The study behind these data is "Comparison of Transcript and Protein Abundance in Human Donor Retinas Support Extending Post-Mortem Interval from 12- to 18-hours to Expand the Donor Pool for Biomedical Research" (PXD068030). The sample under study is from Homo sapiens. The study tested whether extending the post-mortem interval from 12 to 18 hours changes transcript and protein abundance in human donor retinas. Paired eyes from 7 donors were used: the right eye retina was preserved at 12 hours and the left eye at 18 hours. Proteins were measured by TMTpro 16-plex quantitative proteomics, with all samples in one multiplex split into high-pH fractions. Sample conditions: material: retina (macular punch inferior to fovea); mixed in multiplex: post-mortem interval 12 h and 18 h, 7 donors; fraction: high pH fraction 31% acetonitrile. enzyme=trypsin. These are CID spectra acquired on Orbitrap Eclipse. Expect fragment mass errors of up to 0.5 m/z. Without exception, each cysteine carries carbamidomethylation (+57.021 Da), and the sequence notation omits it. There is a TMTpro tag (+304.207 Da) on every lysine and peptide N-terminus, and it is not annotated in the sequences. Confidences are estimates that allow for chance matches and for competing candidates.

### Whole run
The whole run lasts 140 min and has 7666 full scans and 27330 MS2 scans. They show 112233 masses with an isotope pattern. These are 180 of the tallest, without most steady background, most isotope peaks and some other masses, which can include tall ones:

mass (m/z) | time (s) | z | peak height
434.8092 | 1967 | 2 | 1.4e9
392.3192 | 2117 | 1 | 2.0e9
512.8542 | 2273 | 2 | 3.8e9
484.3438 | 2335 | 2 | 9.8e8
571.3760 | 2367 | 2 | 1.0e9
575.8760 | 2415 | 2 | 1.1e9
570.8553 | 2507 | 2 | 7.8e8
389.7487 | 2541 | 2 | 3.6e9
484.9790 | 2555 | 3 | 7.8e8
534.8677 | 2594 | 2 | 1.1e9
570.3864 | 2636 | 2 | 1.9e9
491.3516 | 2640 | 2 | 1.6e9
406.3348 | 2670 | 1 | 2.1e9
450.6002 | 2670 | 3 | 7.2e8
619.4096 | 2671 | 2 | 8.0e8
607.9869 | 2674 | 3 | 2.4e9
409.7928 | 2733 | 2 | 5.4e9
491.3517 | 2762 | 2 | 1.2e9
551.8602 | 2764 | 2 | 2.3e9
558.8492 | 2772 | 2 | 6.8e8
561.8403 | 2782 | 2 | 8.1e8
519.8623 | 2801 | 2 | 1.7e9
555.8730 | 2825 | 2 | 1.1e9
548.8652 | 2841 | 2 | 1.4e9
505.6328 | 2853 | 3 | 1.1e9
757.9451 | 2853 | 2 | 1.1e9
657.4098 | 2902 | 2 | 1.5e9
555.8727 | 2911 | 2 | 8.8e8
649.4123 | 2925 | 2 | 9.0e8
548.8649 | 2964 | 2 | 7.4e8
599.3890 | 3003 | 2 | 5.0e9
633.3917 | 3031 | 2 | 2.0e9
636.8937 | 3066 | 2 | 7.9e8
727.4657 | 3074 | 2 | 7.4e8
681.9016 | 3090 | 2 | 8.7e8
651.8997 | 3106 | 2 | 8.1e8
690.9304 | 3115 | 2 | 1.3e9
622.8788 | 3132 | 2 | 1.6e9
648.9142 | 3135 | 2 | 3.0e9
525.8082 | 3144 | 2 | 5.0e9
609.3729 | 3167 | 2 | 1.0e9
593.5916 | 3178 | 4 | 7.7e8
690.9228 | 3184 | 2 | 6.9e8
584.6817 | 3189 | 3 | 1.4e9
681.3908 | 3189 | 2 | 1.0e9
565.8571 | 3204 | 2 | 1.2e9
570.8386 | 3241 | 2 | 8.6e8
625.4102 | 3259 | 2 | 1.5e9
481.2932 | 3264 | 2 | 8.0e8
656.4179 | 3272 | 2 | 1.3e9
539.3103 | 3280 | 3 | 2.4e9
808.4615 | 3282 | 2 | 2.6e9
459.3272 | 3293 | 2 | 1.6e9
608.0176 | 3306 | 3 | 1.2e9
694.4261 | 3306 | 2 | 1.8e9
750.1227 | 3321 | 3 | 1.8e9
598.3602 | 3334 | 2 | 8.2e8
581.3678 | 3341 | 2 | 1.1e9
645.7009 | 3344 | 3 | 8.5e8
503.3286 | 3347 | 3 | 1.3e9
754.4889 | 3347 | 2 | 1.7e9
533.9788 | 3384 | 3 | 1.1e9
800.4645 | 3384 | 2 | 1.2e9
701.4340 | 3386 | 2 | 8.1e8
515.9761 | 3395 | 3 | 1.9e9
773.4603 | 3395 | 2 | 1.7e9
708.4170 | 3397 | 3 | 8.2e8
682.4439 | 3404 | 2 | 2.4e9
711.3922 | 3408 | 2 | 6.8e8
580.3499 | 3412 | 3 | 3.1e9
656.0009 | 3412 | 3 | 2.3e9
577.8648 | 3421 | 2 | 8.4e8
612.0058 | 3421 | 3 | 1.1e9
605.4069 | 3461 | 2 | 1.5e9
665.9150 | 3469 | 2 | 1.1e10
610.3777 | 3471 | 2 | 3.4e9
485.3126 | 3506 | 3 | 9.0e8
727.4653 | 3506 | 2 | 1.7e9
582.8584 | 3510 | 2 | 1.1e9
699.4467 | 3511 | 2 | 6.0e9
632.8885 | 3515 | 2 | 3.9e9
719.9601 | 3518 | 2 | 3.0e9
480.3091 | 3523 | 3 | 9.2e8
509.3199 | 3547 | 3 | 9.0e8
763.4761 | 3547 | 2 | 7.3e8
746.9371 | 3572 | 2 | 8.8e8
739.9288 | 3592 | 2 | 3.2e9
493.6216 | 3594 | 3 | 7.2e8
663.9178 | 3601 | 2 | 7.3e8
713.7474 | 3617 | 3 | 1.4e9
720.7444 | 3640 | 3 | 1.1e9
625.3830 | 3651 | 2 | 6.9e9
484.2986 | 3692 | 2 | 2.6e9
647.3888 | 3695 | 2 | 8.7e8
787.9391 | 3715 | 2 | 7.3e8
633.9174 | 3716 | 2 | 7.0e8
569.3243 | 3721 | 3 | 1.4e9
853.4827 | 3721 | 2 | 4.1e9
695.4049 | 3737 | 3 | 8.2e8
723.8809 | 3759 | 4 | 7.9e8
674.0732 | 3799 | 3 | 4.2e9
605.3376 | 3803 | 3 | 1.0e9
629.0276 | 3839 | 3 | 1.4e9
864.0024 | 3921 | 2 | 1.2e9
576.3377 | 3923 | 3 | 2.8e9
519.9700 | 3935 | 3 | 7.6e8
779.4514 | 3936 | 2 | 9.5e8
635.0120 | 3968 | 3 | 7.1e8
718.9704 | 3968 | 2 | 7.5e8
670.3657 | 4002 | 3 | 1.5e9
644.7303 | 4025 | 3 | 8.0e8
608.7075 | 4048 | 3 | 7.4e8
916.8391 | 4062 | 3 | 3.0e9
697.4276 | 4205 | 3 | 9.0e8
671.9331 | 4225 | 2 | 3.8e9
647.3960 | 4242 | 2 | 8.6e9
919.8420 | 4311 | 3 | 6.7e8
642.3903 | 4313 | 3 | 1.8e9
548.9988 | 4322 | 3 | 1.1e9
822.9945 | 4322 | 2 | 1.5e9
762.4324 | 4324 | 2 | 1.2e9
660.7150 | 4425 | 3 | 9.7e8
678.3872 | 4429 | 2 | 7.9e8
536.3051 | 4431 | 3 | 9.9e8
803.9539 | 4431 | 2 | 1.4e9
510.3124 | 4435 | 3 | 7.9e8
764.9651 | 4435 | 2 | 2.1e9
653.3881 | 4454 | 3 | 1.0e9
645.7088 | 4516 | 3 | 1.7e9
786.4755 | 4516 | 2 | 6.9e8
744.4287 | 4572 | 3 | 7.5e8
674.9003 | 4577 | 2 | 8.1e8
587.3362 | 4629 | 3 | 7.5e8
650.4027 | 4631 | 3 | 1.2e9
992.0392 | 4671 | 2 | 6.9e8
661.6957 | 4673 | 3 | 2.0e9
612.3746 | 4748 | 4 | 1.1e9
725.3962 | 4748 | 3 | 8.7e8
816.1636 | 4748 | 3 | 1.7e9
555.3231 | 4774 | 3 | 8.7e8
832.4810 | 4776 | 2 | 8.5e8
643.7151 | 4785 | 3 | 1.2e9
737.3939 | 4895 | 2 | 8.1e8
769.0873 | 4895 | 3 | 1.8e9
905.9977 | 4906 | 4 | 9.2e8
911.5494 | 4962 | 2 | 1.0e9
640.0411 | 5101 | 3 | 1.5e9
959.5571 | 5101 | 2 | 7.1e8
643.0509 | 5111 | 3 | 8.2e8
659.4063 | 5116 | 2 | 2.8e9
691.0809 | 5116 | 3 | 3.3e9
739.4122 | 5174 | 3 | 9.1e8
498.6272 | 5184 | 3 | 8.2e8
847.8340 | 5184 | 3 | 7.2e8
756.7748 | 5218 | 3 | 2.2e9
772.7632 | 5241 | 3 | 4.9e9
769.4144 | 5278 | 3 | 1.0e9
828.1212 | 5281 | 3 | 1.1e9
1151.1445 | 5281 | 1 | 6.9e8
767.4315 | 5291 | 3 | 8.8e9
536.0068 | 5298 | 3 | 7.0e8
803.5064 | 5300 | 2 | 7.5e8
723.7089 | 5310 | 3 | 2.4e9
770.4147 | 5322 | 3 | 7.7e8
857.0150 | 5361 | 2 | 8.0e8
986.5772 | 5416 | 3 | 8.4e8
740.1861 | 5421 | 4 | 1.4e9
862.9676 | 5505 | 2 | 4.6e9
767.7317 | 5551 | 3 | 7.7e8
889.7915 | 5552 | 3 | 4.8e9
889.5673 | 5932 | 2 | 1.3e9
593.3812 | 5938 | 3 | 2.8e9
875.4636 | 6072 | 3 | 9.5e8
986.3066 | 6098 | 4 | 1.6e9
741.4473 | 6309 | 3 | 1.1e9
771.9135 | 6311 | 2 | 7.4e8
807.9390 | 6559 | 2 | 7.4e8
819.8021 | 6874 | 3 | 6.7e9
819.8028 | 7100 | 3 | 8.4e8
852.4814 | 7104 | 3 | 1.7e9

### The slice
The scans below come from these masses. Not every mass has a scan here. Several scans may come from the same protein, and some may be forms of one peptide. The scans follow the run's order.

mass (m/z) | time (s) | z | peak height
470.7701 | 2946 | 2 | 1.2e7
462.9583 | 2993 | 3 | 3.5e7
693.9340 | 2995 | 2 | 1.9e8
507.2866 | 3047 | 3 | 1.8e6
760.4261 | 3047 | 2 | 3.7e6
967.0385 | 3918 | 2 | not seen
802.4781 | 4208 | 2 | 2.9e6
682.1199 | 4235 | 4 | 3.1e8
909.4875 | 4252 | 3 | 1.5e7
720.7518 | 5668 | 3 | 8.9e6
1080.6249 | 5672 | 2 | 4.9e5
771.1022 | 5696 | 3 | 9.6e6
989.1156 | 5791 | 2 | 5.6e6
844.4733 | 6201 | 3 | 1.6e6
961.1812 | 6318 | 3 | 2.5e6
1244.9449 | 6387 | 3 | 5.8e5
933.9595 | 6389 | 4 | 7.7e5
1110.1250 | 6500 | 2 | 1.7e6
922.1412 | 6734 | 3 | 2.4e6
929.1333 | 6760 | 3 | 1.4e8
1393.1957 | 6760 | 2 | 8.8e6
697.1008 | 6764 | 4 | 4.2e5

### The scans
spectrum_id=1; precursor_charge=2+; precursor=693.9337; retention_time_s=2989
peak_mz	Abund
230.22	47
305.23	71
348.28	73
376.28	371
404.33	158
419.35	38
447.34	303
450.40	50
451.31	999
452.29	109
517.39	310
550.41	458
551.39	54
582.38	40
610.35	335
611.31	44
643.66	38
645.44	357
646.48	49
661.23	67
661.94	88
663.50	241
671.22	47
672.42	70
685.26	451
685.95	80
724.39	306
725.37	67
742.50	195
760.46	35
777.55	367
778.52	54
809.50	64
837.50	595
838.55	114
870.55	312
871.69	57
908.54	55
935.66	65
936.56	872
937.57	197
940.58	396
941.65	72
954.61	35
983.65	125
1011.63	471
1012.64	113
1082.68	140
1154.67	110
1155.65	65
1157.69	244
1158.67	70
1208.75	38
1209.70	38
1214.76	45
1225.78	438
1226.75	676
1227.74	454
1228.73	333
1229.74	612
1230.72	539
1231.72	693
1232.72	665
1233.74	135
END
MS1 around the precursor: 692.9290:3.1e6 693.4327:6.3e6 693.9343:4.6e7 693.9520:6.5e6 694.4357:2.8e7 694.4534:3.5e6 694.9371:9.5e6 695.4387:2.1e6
Likeliest peptide: AAYNLVK 0.99
Source protein: ATP-dependent 6-phosphofructokinase, muscle type (PFKM, P08237)
Fragment matches:
- 348.28: a_1
- 376.28: b_1
- 419.35: a_2
- 447.34: b_2
- 451.31: y_1
- 452.29: y_1 13C
- 550.41: y_2
- 551.39: y_2 13C
- 582.38: a_3
- 610.35: b_3
- 611.31: b_3 13C
- 645.44: y_3-H2O
- 663.50: y_3
- 685.26: p-H2O²⁺
- 724.39: b_4
- 725.37: b_4 13C
- 760.46: y_4-NH3
- 777.55: y_4
- 778.52: y_4 13C
- 809.50: a_5
- 837.50: b_5
- 838.55: b_5 13C
- 908.54: a_6
- 936.56: b_6
- 937.57: b_6 13C
- 940.58: y_5
- 941.65: y_5 13C
- 1011.63: y_6
- 1012.64: y_6 13C

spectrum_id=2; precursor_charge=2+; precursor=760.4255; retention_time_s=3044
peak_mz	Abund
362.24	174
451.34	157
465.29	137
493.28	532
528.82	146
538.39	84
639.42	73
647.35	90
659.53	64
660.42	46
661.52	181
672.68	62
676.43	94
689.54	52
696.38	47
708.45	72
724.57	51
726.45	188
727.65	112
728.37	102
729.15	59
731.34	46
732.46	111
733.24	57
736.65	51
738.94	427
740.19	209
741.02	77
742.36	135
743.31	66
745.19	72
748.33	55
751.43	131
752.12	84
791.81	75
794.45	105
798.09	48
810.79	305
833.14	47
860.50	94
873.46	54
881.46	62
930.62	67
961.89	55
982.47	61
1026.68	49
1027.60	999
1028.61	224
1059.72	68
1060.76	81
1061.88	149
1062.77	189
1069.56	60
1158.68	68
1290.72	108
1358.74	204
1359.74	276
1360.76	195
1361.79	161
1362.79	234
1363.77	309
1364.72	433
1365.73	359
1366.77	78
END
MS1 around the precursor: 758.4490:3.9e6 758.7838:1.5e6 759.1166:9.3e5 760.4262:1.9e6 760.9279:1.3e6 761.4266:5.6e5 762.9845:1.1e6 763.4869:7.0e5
Likeliest peptide: GMPGFSTSK 0.99
Source protein: Isovaleryl-CoA dehydrogenase, mitochondrial (IVD, P26440)
Fragment matches:
- 362.24: b_1
- 451.34: y_1
- 465.29: a_2
- 493.28: b_2
- 538.39: y_2
- 639.42: y_3
- 647.35: b_4
- 708.45: y_4-H2O
- 726.45: y_4
- 727.65: y_4 13C
- 751.43: p-H2O²⁺
- 794.45: b_5
- 873.46: y_5
- 881.46: b_6
- 930.62: y_6
- 982.47: b_7
- 1027.60: y_7
- 1028.61: y_7 13C
- 1069.56: b_8
- 1158.68: y_8

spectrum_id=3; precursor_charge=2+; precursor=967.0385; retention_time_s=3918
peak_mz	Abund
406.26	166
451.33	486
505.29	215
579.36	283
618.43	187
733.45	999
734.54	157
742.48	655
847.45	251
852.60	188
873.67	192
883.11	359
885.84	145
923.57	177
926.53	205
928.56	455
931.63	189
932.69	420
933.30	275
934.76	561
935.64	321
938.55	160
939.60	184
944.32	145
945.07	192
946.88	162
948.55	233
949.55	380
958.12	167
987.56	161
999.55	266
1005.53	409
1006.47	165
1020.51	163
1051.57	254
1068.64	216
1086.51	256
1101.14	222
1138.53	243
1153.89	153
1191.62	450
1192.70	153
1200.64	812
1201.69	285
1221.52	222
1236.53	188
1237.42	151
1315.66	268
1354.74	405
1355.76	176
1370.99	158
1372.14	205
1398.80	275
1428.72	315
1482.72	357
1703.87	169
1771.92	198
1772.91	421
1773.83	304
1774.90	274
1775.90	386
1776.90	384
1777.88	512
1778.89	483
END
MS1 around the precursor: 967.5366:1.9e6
Likeliest peptide: TVLDNSAWYQK 0.99
Source protein: Tyrosine--tRNA ligase, mitochondrial (YARS2, Q9Y2Z4)
Fragment matches:
- 406.26: b_1
- 451.33: y_1
- 505.29: b_2
- 579.36: y_2
- 618.43: b_3
- 733.45: b_4
- 734.54: b_4 13C
- 742.48: y_3
- 847.45: b_5
- 928.56: y_4
- 958.12: p-H2O²⁺
- 987.56: b_7-H2O
- 999.55: y_5
- 1005.53: b_7
- 1006.47: b_7 13C
- 1068.64: y_6-H2O
- 1086.51: y_6
- 1191.62: b_8
- 1192.70: b_8 13C
- 1200.64: y_7
- 1201.69: y_7 13C
- 1315.66: y_8
- 1354.74: b_9
- 1355.76: b_9 13C
- 1428.72: y_9
- 1482.72: b_10

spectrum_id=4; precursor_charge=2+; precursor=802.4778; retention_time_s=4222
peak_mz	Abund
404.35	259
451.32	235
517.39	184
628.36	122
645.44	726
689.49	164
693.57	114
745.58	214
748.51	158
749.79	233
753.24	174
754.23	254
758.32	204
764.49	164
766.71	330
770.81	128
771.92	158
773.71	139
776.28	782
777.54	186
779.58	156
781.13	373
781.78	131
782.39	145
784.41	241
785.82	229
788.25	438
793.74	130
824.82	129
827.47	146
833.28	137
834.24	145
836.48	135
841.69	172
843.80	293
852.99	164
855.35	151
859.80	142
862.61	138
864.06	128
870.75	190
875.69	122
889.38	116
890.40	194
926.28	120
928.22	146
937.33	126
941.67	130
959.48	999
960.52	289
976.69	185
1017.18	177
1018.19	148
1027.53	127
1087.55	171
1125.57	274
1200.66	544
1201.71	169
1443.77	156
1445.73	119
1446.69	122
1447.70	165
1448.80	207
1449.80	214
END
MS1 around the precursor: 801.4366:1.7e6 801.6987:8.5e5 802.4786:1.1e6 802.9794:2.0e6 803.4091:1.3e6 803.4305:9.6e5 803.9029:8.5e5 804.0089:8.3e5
Likeliest peptide: VLQPPSILYGGR 0.90
Source protein: Protein argonaute-2 (AGO2, Q9UKV8)
Fragment matches:
- 404.35: b_1
- 517.39: b_2
- 628.36: b_3-NH3
- 645.44: b_3
- 793.74: p-H2O²⁺
- 862.61: y_8
- 959.48: y_9
- 960.52: y_9 13C
- 1087.55: y_10
- 1200.66: y_11
- 1201.71: y_11 13C

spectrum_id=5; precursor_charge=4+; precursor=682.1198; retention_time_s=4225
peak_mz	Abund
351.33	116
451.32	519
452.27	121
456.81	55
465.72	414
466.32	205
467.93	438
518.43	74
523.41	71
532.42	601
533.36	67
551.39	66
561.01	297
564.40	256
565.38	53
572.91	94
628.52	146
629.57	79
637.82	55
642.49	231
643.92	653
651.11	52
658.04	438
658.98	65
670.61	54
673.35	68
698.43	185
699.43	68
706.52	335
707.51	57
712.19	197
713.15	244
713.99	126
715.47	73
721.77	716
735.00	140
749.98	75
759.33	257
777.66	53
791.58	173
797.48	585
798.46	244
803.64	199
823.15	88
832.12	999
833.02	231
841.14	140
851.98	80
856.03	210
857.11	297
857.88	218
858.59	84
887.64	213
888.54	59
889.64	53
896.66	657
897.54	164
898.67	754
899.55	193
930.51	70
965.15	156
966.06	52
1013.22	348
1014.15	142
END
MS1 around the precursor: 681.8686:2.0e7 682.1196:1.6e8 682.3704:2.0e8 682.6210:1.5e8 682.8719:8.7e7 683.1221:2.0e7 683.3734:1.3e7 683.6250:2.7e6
Likeliest peptide: VFFVHEGYQGLVDGGDHIK 0.99
Source protein: ATP-dependent 6-phosphofructokinase, muscle type (PFKM, P08237)
Fragment matches:
- 351.33: y_3²⁺
- 451.32: y_1
- 452.27: y_1 13C
- 465.72: y_6²⁺
- 467.93: b_5²⁺
- 532.42: b_6²⁺
- 551.39: b_2
- 561.01: b_7²⁺
- 564.40: y_2
- 565.38: y_2 13C
- 572.91: y_8²⁺
- 642.49: b_8²⁺
- 643.92: y_15³⁺
- 658.04: y_10²⁺
- 698.43: b_3
- 699.43: b_3 13C
- 706.52: b_9²⁺
- 721.77: y_11²⁺ or b_17³⁺
- 735.00: b_10²⁺
- 759.33: b_18³⁺
- 791.58: b_11²⁺
- 797.48: b_4
- 798.46: b_4 13C
- 803.64: y_12²⁺
- 832.12: y_13²⁺
- 841.14: b_12²⁺
- 887.64: y_14-H2O²⁺
- 896.66: y_14²⁺
- 898.67: b_13²⁺
- 930.51: y_6
- 965.15: y_15²⁺
- 1013.22: b_16²⁺

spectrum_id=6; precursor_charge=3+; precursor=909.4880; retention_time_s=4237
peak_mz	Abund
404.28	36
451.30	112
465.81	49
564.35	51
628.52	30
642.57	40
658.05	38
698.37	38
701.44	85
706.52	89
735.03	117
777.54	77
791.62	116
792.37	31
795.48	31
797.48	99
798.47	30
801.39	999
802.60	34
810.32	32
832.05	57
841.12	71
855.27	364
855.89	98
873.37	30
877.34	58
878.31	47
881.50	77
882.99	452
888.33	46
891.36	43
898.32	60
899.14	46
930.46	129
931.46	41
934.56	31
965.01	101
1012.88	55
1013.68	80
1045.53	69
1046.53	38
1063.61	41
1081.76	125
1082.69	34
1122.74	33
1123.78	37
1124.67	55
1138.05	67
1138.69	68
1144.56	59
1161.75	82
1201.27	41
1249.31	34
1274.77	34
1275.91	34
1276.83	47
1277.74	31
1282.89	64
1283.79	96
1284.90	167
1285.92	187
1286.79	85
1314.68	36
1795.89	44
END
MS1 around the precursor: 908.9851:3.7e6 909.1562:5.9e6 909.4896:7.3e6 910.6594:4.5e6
Likeliest peptide: VFFVHEGYQGLVDGGDHIK via the M+1 peak 0.99
Source protein: ATP-dependent 6-phosphofructokinase, muscle type (PFKM, P08237)
Fragment matches:
- 404.28: b_1
- 451.30: y_1
- 465.81: y_6²⁺
- 564.35: y_2
- 642.57: b_8²⁺
- 658.05: y_10²⁺
- 698.37: b_3
- 701.44: y_3
- 706.52: b_9²⁺
- 735.03: b_10²⁺
- 791.62: b_11²⁺
- 797.48: b_4
- 841.12: b_12²⁺
- 873.37: y_5
- 930.46: y_6
- 931.46: y_6 13C
- 934.56: b_5
- 965.01: y_15²⁺
- 1063.61: b_6
- 1081.76: b_17²⁺
- 1138.05: b_18²⁺
- 1144.56: y_8
- 1161.75: y_18²⁺
- 1283.79: b_8
- 1314.68: y_10
- 1795.89: b_13

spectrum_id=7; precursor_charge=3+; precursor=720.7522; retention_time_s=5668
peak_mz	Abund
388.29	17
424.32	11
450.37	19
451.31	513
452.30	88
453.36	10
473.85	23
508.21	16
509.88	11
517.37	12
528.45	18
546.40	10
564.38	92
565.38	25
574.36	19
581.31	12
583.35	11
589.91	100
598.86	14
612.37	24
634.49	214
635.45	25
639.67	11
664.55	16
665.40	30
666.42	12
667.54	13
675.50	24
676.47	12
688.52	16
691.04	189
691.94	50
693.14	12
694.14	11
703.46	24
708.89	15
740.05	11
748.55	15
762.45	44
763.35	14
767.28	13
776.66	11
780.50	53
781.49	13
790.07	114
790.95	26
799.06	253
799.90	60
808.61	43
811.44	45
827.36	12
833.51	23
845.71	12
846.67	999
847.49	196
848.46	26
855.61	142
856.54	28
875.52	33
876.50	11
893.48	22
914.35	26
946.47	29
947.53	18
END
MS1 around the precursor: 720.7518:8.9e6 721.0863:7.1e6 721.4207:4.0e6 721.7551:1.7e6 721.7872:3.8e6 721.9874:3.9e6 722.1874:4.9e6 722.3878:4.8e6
Likeliest peptide: AASLEAVSYAIDTLK 0.99
Source protein: Molybdopterin synthase catalytic subunit (MOCS2, O96007)
Fragment matches:
- 451.31: y_1
- 452.30: y_1 13C
- 564.38: y_2
- 565.38: y_2 13C
- 589.91: b_9-H2O²⁺
- 634.49: b_10²⁺
- 665.40: y_3
- 666.42: y_3 13C
- 691.04: b_11²⁺
- 762.45: y_4-H2O
- 763.35: y_4-H2O 13C
- 780.50: y_4
- 781.49: y_4 13C
- 790.07: b_13-H2O²⁺
- 799.06: b_13²⁺
- 846.67: b_14-H2O²⁺
- 855.61: b_14²⁺
- 875.52: y_5-H2O
- 876.50: y_5-H2O 13C
- 946.47: b_7
- 947.53: b_7 13C

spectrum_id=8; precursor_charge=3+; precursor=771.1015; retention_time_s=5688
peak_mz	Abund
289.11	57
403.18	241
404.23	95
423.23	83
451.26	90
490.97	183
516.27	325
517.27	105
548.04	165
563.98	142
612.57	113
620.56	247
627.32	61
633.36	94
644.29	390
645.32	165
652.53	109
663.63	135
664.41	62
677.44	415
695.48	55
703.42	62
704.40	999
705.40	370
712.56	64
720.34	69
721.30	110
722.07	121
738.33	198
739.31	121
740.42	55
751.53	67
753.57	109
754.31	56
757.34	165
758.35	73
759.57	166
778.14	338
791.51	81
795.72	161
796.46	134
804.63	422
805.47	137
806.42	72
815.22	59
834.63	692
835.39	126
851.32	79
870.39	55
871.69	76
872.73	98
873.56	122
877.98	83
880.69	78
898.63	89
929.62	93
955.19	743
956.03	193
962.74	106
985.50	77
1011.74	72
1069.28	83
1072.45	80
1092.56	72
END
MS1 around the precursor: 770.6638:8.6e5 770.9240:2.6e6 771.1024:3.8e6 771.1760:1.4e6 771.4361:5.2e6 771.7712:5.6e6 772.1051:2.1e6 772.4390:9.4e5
Likeliest peptide: VASAAPPLDLSDLLQLNNR 0.99
Source protein: Inositol polyphosphate 5-phosphatase K (INPP5K, Q9BT40)
Fragment matches:
- 289.11: y_2
- 403.18: y_3
- 516.27: y_4
- 517.27: y_4 13C
- 563.98: b_9²⁺
- 620.56: b_10²⁺
- 627.32: y_5-NH3
- 633.36: b_4
- 644.29: y_5
- 645.32: y_5 13C
- 704.40: b_5
- 705.40: b_5 13C
- 712.56: b_12-H2O²⁺
- 721.30: b_12²⁺
- 757.34: y_6
- 758.35: y_6 13C
- 778.14: b_13²⁺
- 804.63: y_14²⁺
- 834.63: b_14²⁺
- 898.63: b_15²⁺ or b_7
- 955.19: b_16²⁺
- 985.50: y_8
- 1069.28: b_18²⁺
- 1072.45: y_9

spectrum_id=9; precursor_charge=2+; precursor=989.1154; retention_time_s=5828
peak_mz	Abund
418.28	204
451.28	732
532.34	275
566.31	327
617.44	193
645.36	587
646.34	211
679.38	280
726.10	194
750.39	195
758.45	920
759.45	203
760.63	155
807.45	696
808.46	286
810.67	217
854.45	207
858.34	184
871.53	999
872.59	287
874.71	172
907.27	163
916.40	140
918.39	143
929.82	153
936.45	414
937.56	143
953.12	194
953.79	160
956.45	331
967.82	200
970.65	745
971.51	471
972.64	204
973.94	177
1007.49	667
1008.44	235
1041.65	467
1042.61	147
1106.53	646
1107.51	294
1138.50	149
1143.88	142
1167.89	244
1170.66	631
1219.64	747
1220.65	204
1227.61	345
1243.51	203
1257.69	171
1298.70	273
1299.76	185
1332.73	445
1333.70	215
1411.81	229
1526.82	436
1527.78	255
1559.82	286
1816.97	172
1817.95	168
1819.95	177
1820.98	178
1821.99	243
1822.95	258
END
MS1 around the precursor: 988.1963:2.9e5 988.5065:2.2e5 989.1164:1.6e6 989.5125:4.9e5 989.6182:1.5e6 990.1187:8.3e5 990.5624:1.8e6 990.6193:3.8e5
Likeliest peptide: LNIIIVAEGAIDK 0.99
Source protein: ATP-dependent 6-phosphofructokinase, muscle type (PFKM, P08237)
Fragment matches:
- 418.28: b_1
- 451.28: y_1
- 532.34: b_2
- 566.31: y_2
- 617.44: a_3
- 645.36: b_3
- 646.34: b_3 13C
- 679.38: y_3
- 750.39: y_4
- 758.45: b_4
- 759.45: b_4 13C
- 807.45: y_5
- 808.46: y_5 13C
- 854.45: b_5-NH3
- 871.53: b_5
- 872.59: b_5 13C
- 936.45: y_6
- 937.56: y_6 13C
- 970.65: b_6
- 971.51: b_6 13C
- 1007.49: y_7
- 1008.44: y_7 13C
- 1041.65: b_7
- 1042.61: b_7 13C
- 1106.53: y_8
- 1107.51: y_8 13C
- 1170.66: b_8
- 1219.64: y_9
- 1220.65: y_9 13C
- 1227.61: b_9
- 1298.70: b_10
- 1299.76: b_10 13C
- 1332.73: y_10
- 1333.70: y_10 13C
- 1411.81: b_11
- 1526.82: b_12
- 1527.78: b_12 13C
- 1559.82: y_12

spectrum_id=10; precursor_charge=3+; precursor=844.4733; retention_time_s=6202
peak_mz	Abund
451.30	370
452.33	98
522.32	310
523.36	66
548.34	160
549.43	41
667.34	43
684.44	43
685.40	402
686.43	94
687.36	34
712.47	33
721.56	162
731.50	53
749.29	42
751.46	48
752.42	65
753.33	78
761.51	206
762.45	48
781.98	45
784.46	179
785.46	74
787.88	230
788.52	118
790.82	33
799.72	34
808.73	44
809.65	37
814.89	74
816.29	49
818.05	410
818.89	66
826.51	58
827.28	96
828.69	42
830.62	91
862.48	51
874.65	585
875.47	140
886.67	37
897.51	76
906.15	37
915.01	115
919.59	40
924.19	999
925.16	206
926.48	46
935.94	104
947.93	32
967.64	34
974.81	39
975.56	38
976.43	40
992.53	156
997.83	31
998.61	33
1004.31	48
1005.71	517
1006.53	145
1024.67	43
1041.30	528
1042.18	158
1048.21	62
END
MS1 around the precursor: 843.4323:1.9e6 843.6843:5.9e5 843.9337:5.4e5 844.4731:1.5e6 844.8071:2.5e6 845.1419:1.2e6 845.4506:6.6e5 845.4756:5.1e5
Likeliest peptide: FWITN[Deamidated]GPDADVLIVYAK 0.95
Source protein: Isovaleryl-CoA dehydrogenase, mitochondrial (IVD, P26440)
Fragment matches:
- 451.30: y_1
- 522.32: y_2
- 523.36: y_2 13C
- 685.40: y_3
- 686.43: y_3 13C
- 751.46: b_3
- 761.51: b_11²⁺
- 784.46: y_4
- 785.46: y_4 13C
- 818.05: b_12²⁺
- 874.65: b_13²⁺
- 897.51: y_5
- 915.01: b_14-H2O²⁺
- 924.19: b_14²⁺
- 967.64: b_5
- 1005.71: b_15²⁺
- 1024.67: b_6
- 1041.30: b_16²⁺

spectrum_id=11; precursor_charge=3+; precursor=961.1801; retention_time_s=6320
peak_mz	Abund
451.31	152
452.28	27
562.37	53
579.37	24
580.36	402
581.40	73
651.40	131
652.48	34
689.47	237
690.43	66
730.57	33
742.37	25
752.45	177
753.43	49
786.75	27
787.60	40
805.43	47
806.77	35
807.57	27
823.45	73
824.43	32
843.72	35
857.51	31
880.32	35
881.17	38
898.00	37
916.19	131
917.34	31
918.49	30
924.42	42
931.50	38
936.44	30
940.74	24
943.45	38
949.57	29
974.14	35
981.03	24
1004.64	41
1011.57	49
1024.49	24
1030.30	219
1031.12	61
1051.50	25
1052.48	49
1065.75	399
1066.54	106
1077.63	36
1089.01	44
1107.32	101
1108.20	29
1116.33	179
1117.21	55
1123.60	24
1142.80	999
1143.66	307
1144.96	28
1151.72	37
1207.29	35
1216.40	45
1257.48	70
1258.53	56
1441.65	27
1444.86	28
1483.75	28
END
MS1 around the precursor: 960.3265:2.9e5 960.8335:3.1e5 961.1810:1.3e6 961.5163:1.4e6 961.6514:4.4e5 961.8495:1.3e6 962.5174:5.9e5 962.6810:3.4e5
Likeliest peptide: LTGIPAGYCFVEFADLATAEK 0.99
Source protein: tRNA selenocysteine 1-associated protein 1 (TRNAU1AP, Q9NX07)
Fragment matches:
- 451.31: y_1
- 452.28: y_1 13C
- 562.37: y_2-H2O
- 580.36: y_2
- 581.40: y_2 13C
- 651.40: y_3
- 652.48: y_3 13C
- 689.47: b_4
- 690.43: b_4 13C
- 742.37: b_11²⁺
- 752.45: y_4
- 753.43: y_4 13C
- 805.43: y_5-H2O
- 823.45: y_5
- 824.43: y_5 13C
- 857.51: b_6
- 916.19: b_14²⁺
- 1030.30: b_16²⁺
- 1051.50: y_7
- 1065.75: b_17²⁺
- 1077.63: b_8
- 1107.32: b_18-H2O²⁺
- 1116.33: b_18²⁺
- 1142.80: b_19-H2O²⁺
- 1151.72: b_19²⁺
- 1483.75: b_11

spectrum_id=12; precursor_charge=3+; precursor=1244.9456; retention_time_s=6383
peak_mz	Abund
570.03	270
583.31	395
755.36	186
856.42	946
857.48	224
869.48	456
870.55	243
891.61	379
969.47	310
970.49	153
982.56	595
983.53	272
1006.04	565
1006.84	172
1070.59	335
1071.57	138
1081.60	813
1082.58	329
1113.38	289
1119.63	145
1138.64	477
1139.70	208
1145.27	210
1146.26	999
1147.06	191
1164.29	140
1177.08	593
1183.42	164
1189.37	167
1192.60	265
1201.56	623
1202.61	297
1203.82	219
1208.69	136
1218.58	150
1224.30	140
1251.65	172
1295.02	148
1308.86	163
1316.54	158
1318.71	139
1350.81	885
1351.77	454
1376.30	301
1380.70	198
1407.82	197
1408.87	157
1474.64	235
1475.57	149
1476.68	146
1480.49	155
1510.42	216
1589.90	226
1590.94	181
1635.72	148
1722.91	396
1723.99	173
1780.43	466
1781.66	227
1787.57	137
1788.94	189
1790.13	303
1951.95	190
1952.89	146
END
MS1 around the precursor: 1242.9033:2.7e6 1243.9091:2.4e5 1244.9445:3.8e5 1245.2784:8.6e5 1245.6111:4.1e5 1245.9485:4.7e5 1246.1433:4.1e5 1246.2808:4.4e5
Likeliest peptide: SSYLNIVGLVGSIDNDFCGTDMTIGTDSALHR 0.99
Source protein: ATP-dependent 6-phosphofructokinase, muscle type (PFKM, P08237)
Fragment matches:
- 570.03: b_8²⁺
- 583.31: y_5
- 755.36: b_4
- 856.42: y_8
- 857.48: y_8 13C
- 869.48: b_5
- 870.55: b_5 13C
- 891.61: y_16²⁺
- 969.47: y_9
- 970.49: y_9 13C
- 982.56: b_6
- 983.53: b_6 13C
- 1006.04: y_18²⁺
- 1070.59: y_10
- 1071.57: y_10 13C
- 1081.60: b_7
- 1082.58: b_7 13C
- 1138.64: b_8
- 1139.70: b_8 13C
- 1201.56: y_11
- 1202.61: y_11 13C
- 1251.65: b_9
- 1316.54: y_12
- 1350.81: b_10
- 1351.77: b_10 13C
- 1376.30: y_26²⁺
- 1407.82: b_11
- 1408.87: b_11 13C
- 1474.64: y_14
- 1475.57: y_14 13C
- 1589.90: b_13-H2O
- 1722.91: b_14
- 1723.99: b_14 13C
- 1951.95: b_16
- 1952.89: b_16 13C

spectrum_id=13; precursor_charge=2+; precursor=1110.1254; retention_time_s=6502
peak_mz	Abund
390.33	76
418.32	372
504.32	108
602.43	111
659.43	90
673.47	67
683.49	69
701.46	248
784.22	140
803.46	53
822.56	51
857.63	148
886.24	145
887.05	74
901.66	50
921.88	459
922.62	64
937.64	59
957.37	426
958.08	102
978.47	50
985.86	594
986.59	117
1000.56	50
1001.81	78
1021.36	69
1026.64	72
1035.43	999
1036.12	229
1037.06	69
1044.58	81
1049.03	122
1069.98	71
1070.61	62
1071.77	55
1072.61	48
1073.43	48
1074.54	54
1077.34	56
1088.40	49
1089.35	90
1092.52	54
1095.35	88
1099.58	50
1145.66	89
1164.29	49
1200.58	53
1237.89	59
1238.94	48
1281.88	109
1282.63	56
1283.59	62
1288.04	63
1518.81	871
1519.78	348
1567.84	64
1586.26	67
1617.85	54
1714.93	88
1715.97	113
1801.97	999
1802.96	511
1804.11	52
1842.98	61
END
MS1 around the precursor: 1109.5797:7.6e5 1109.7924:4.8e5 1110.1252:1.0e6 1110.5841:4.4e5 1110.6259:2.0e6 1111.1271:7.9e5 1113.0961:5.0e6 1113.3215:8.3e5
Likeliest peptide: LPSVPFETIQALDVVMR 0.90
Source protein: Protein argonaute-2 (AGO2, Q9UKV8)
Fragment matches:
- 390.33: a_1
- 418.32: b_1
- 504.32: y_4
- 602.43: b_3
- 673.47: a_4
- 683.49: b_4-H2O
- 701.46: b_4
- 803.46: y_7
- 901.66: y_16²⁺
- 1026.64: y_9-H2O
- 1044.58: y_9
- 1074.54: b_7
- 1145.66: y_10
- 1518.81: y_13
- 1519.78: y_13 13C
- 1617.85: y_14
- 1715.97: b_13
- 1801.97: y_16
- 1802.96: y_16 13C

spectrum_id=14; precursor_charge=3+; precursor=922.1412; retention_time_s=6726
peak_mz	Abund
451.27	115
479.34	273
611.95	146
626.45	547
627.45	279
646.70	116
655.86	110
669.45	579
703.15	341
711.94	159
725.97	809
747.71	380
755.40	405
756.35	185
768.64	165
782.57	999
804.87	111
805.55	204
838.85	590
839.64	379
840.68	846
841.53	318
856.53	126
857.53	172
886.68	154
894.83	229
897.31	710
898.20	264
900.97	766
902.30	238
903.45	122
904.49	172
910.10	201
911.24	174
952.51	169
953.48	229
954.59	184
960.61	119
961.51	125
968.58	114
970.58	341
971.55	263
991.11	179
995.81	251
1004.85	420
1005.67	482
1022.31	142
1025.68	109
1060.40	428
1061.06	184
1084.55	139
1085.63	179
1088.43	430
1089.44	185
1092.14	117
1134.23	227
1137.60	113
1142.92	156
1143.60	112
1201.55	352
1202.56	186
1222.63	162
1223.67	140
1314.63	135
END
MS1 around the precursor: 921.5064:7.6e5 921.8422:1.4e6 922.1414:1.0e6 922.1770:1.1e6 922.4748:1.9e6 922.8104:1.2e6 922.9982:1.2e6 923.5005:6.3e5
Likeliest peptide: DIPNILDHDLIIWFGDM[Oxidation]NFR 0.99
Source protein: Inositol polyphosphate 5-phosphatase K (INPP5K, Q9BT40)
Fragment matches:
- 611.95: b_8²⁺
- 669.45: b_9²⁺
- 725.97: b_10²⁺
- 755.40: y_6
- 756.35: y_6 13C
- 782.57: b_11²⁺
- 838.85: b_12²⁺
- 840.68: y_13²⁺
- 857.53: b_5
- 902.30: y_7
- 903.45: y_7 13C
- 970.58: b_6
- 971.55: b_6 13C
- 1005.67: b_14²⁺
- 1085.63: b_7
- 1088.43: y_8
- 1089.44: y_8 13C
- 1201.55: y_9
- 1202.56: y_9 13C
- 1222.63: b_8
- 1223.67: b_8 13C
- 1314.63: y_10

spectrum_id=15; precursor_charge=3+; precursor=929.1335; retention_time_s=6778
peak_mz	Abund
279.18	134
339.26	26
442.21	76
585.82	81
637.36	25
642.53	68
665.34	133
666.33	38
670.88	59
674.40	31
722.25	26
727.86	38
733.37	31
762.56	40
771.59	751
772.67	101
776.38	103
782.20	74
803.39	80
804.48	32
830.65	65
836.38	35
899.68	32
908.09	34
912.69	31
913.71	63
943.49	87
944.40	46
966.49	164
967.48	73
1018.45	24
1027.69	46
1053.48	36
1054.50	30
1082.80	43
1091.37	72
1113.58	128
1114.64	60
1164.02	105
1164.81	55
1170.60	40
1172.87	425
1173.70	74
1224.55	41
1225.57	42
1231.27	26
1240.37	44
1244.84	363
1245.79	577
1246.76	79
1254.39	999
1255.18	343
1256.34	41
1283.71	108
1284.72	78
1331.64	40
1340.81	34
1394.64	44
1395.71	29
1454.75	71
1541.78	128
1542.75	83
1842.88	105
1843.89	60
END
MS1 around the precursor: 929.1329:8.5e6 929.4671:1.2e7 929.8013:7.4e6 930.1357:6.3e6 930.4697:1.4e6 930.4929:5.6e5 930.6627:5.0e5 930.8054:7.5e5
Likeliest peptide: VGNVEYFGLGNSPGFPLQYYPY 0.99
Source protein: Sodium/potassium-transporting ATPase subunit beta-1 (ATP1B1, P05026)
Fragment matches:
- 279.18: y_2
- 442.21: y_3
- 585.82: b_8²⁺
- 674.40: b_4
- 727.86: b_11²⁺
- 733.37: y_5
- 762.56: b_12-H2O²⁺
- 771.59: b_12²⁺
- 803.39: b_5
- 804.48: b_5 13C
- 943.49: y_7
- 944.40: y_7 13C
- 966.49: b_6
- 967.48: b_6 13C
- 1113.58: b_7
- 1114.64: b_7 13C
- 1164.02: b_19-H2O²⁺ or b_19-NH3²⁺
- 1170.60: b_8
- 1172.87: b_19²⁺
- 1244.84: y_10 or b_20-H2O²⁺
- 1254.39: b_20²⁺
- 1283.71: b_9
- 1284.72: b_9 13C
- 1331.64: y_11
- 1340.81: b_10
- 1454.75: b_11
- 1541.78: b_12
- 1542.75: b_12 13C
- 1842.88: b_15
- 1843.89: b_15 13C

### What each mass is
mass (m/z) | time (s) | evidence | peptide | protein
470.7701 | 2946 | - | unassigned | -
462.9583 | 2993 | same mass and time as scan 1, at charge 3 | AAYNLVK | PFKM
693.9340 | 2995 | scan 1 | AAYNLVK | PFKM
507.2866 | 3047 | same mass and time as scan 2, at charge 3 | GMPGFSTSK | IVD
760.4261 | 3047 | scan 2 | GMPGFSTSK | IVD
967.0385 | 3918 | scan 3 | TVLDNSAWYQK | YARS2
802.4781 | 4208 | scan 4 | VLQPPSILYGGR | AGO2
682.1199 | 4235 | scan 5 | VFFVHEGYQGLVDGGDHIK | PFKM
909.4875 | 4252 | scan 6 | VFFVHEGYQGLVDGGDHIK via the M+1 peak | PFKM
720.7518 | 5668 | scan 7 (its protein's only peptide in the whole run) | AASLEAVSYAIDTLK | MOCS2 (rests on one peptide)
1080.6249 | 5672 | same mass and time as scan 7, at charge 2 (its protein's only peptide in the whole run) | AASLEAVSYAIDTLK | MOCS2 (rests on one peptide)
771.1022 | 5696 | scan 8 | VASAAPPLDLSDLLQLNNR | INPP5K
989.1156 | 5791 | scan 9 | LNIIIVAEGAIDK | PFKM
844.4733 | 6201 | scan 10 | FWITN[Deamidated]GPDADVLIVYAK | IVD
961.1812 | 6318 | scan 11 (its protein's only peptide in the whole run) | LTGIPAGYCFVEFADLATAEK | TRNAU1AP (rests on one peptide)
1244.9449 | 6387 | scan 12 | SSYLNIVGLVGSIDNDFCGTDMTIGTDSALHR | PFKM
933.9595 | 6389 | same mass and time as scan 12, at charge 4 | SSYLNIVGLVGSIDNDFCGTDMTIGTDSALHR | PFKM
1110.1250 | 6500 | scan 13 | LPSVPFETIQALDVVMR | AGO2
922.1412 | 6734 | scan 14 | DIPNILDHDLIIWFGDM[Oxidation]NFR | INPP5K
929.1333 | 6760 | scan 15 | VGNVEYFGLGNSPGFPLQYYPY | ATP1B1
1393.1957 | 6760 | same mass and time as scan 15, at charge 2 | VGNVEYFGLGNSPGFPLQYYPY | ATP1B1
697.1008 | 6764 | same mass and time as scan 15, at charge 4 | VGNVEYFGLGNSPGFPLQYYPY | ATP1B1

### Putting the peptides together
- Scans 1, 5, 6, 9 and 12: 4 peptides of ATP-dependent 6-phosphofructokinase, muscle type (PFKM, P08237). These scans cover residues 48-66, 101-107, 153-184 and 257-269 of its 780 residues.
- Scans 2 and 10: 2 peptides of Isovaleryl-CoA dehydrogenase, mitochondrial (IVD, P26440). These scans cover residues 197-213 and 233-241 of its 426 residues.
- Scans 4 and 13: 2 peptides of Protein argonaute-2 (AGO2, Q9UKV8). These scans cover residues 151-167 and 412-423 of its 859 residues.
- Scans 8 and 14: 2 peptides of Inositol polyphosphate 5-phosphatase K (INPP5K, Q9BT40). These scans cover residues 23-41 and 177-196 of its 448 residues.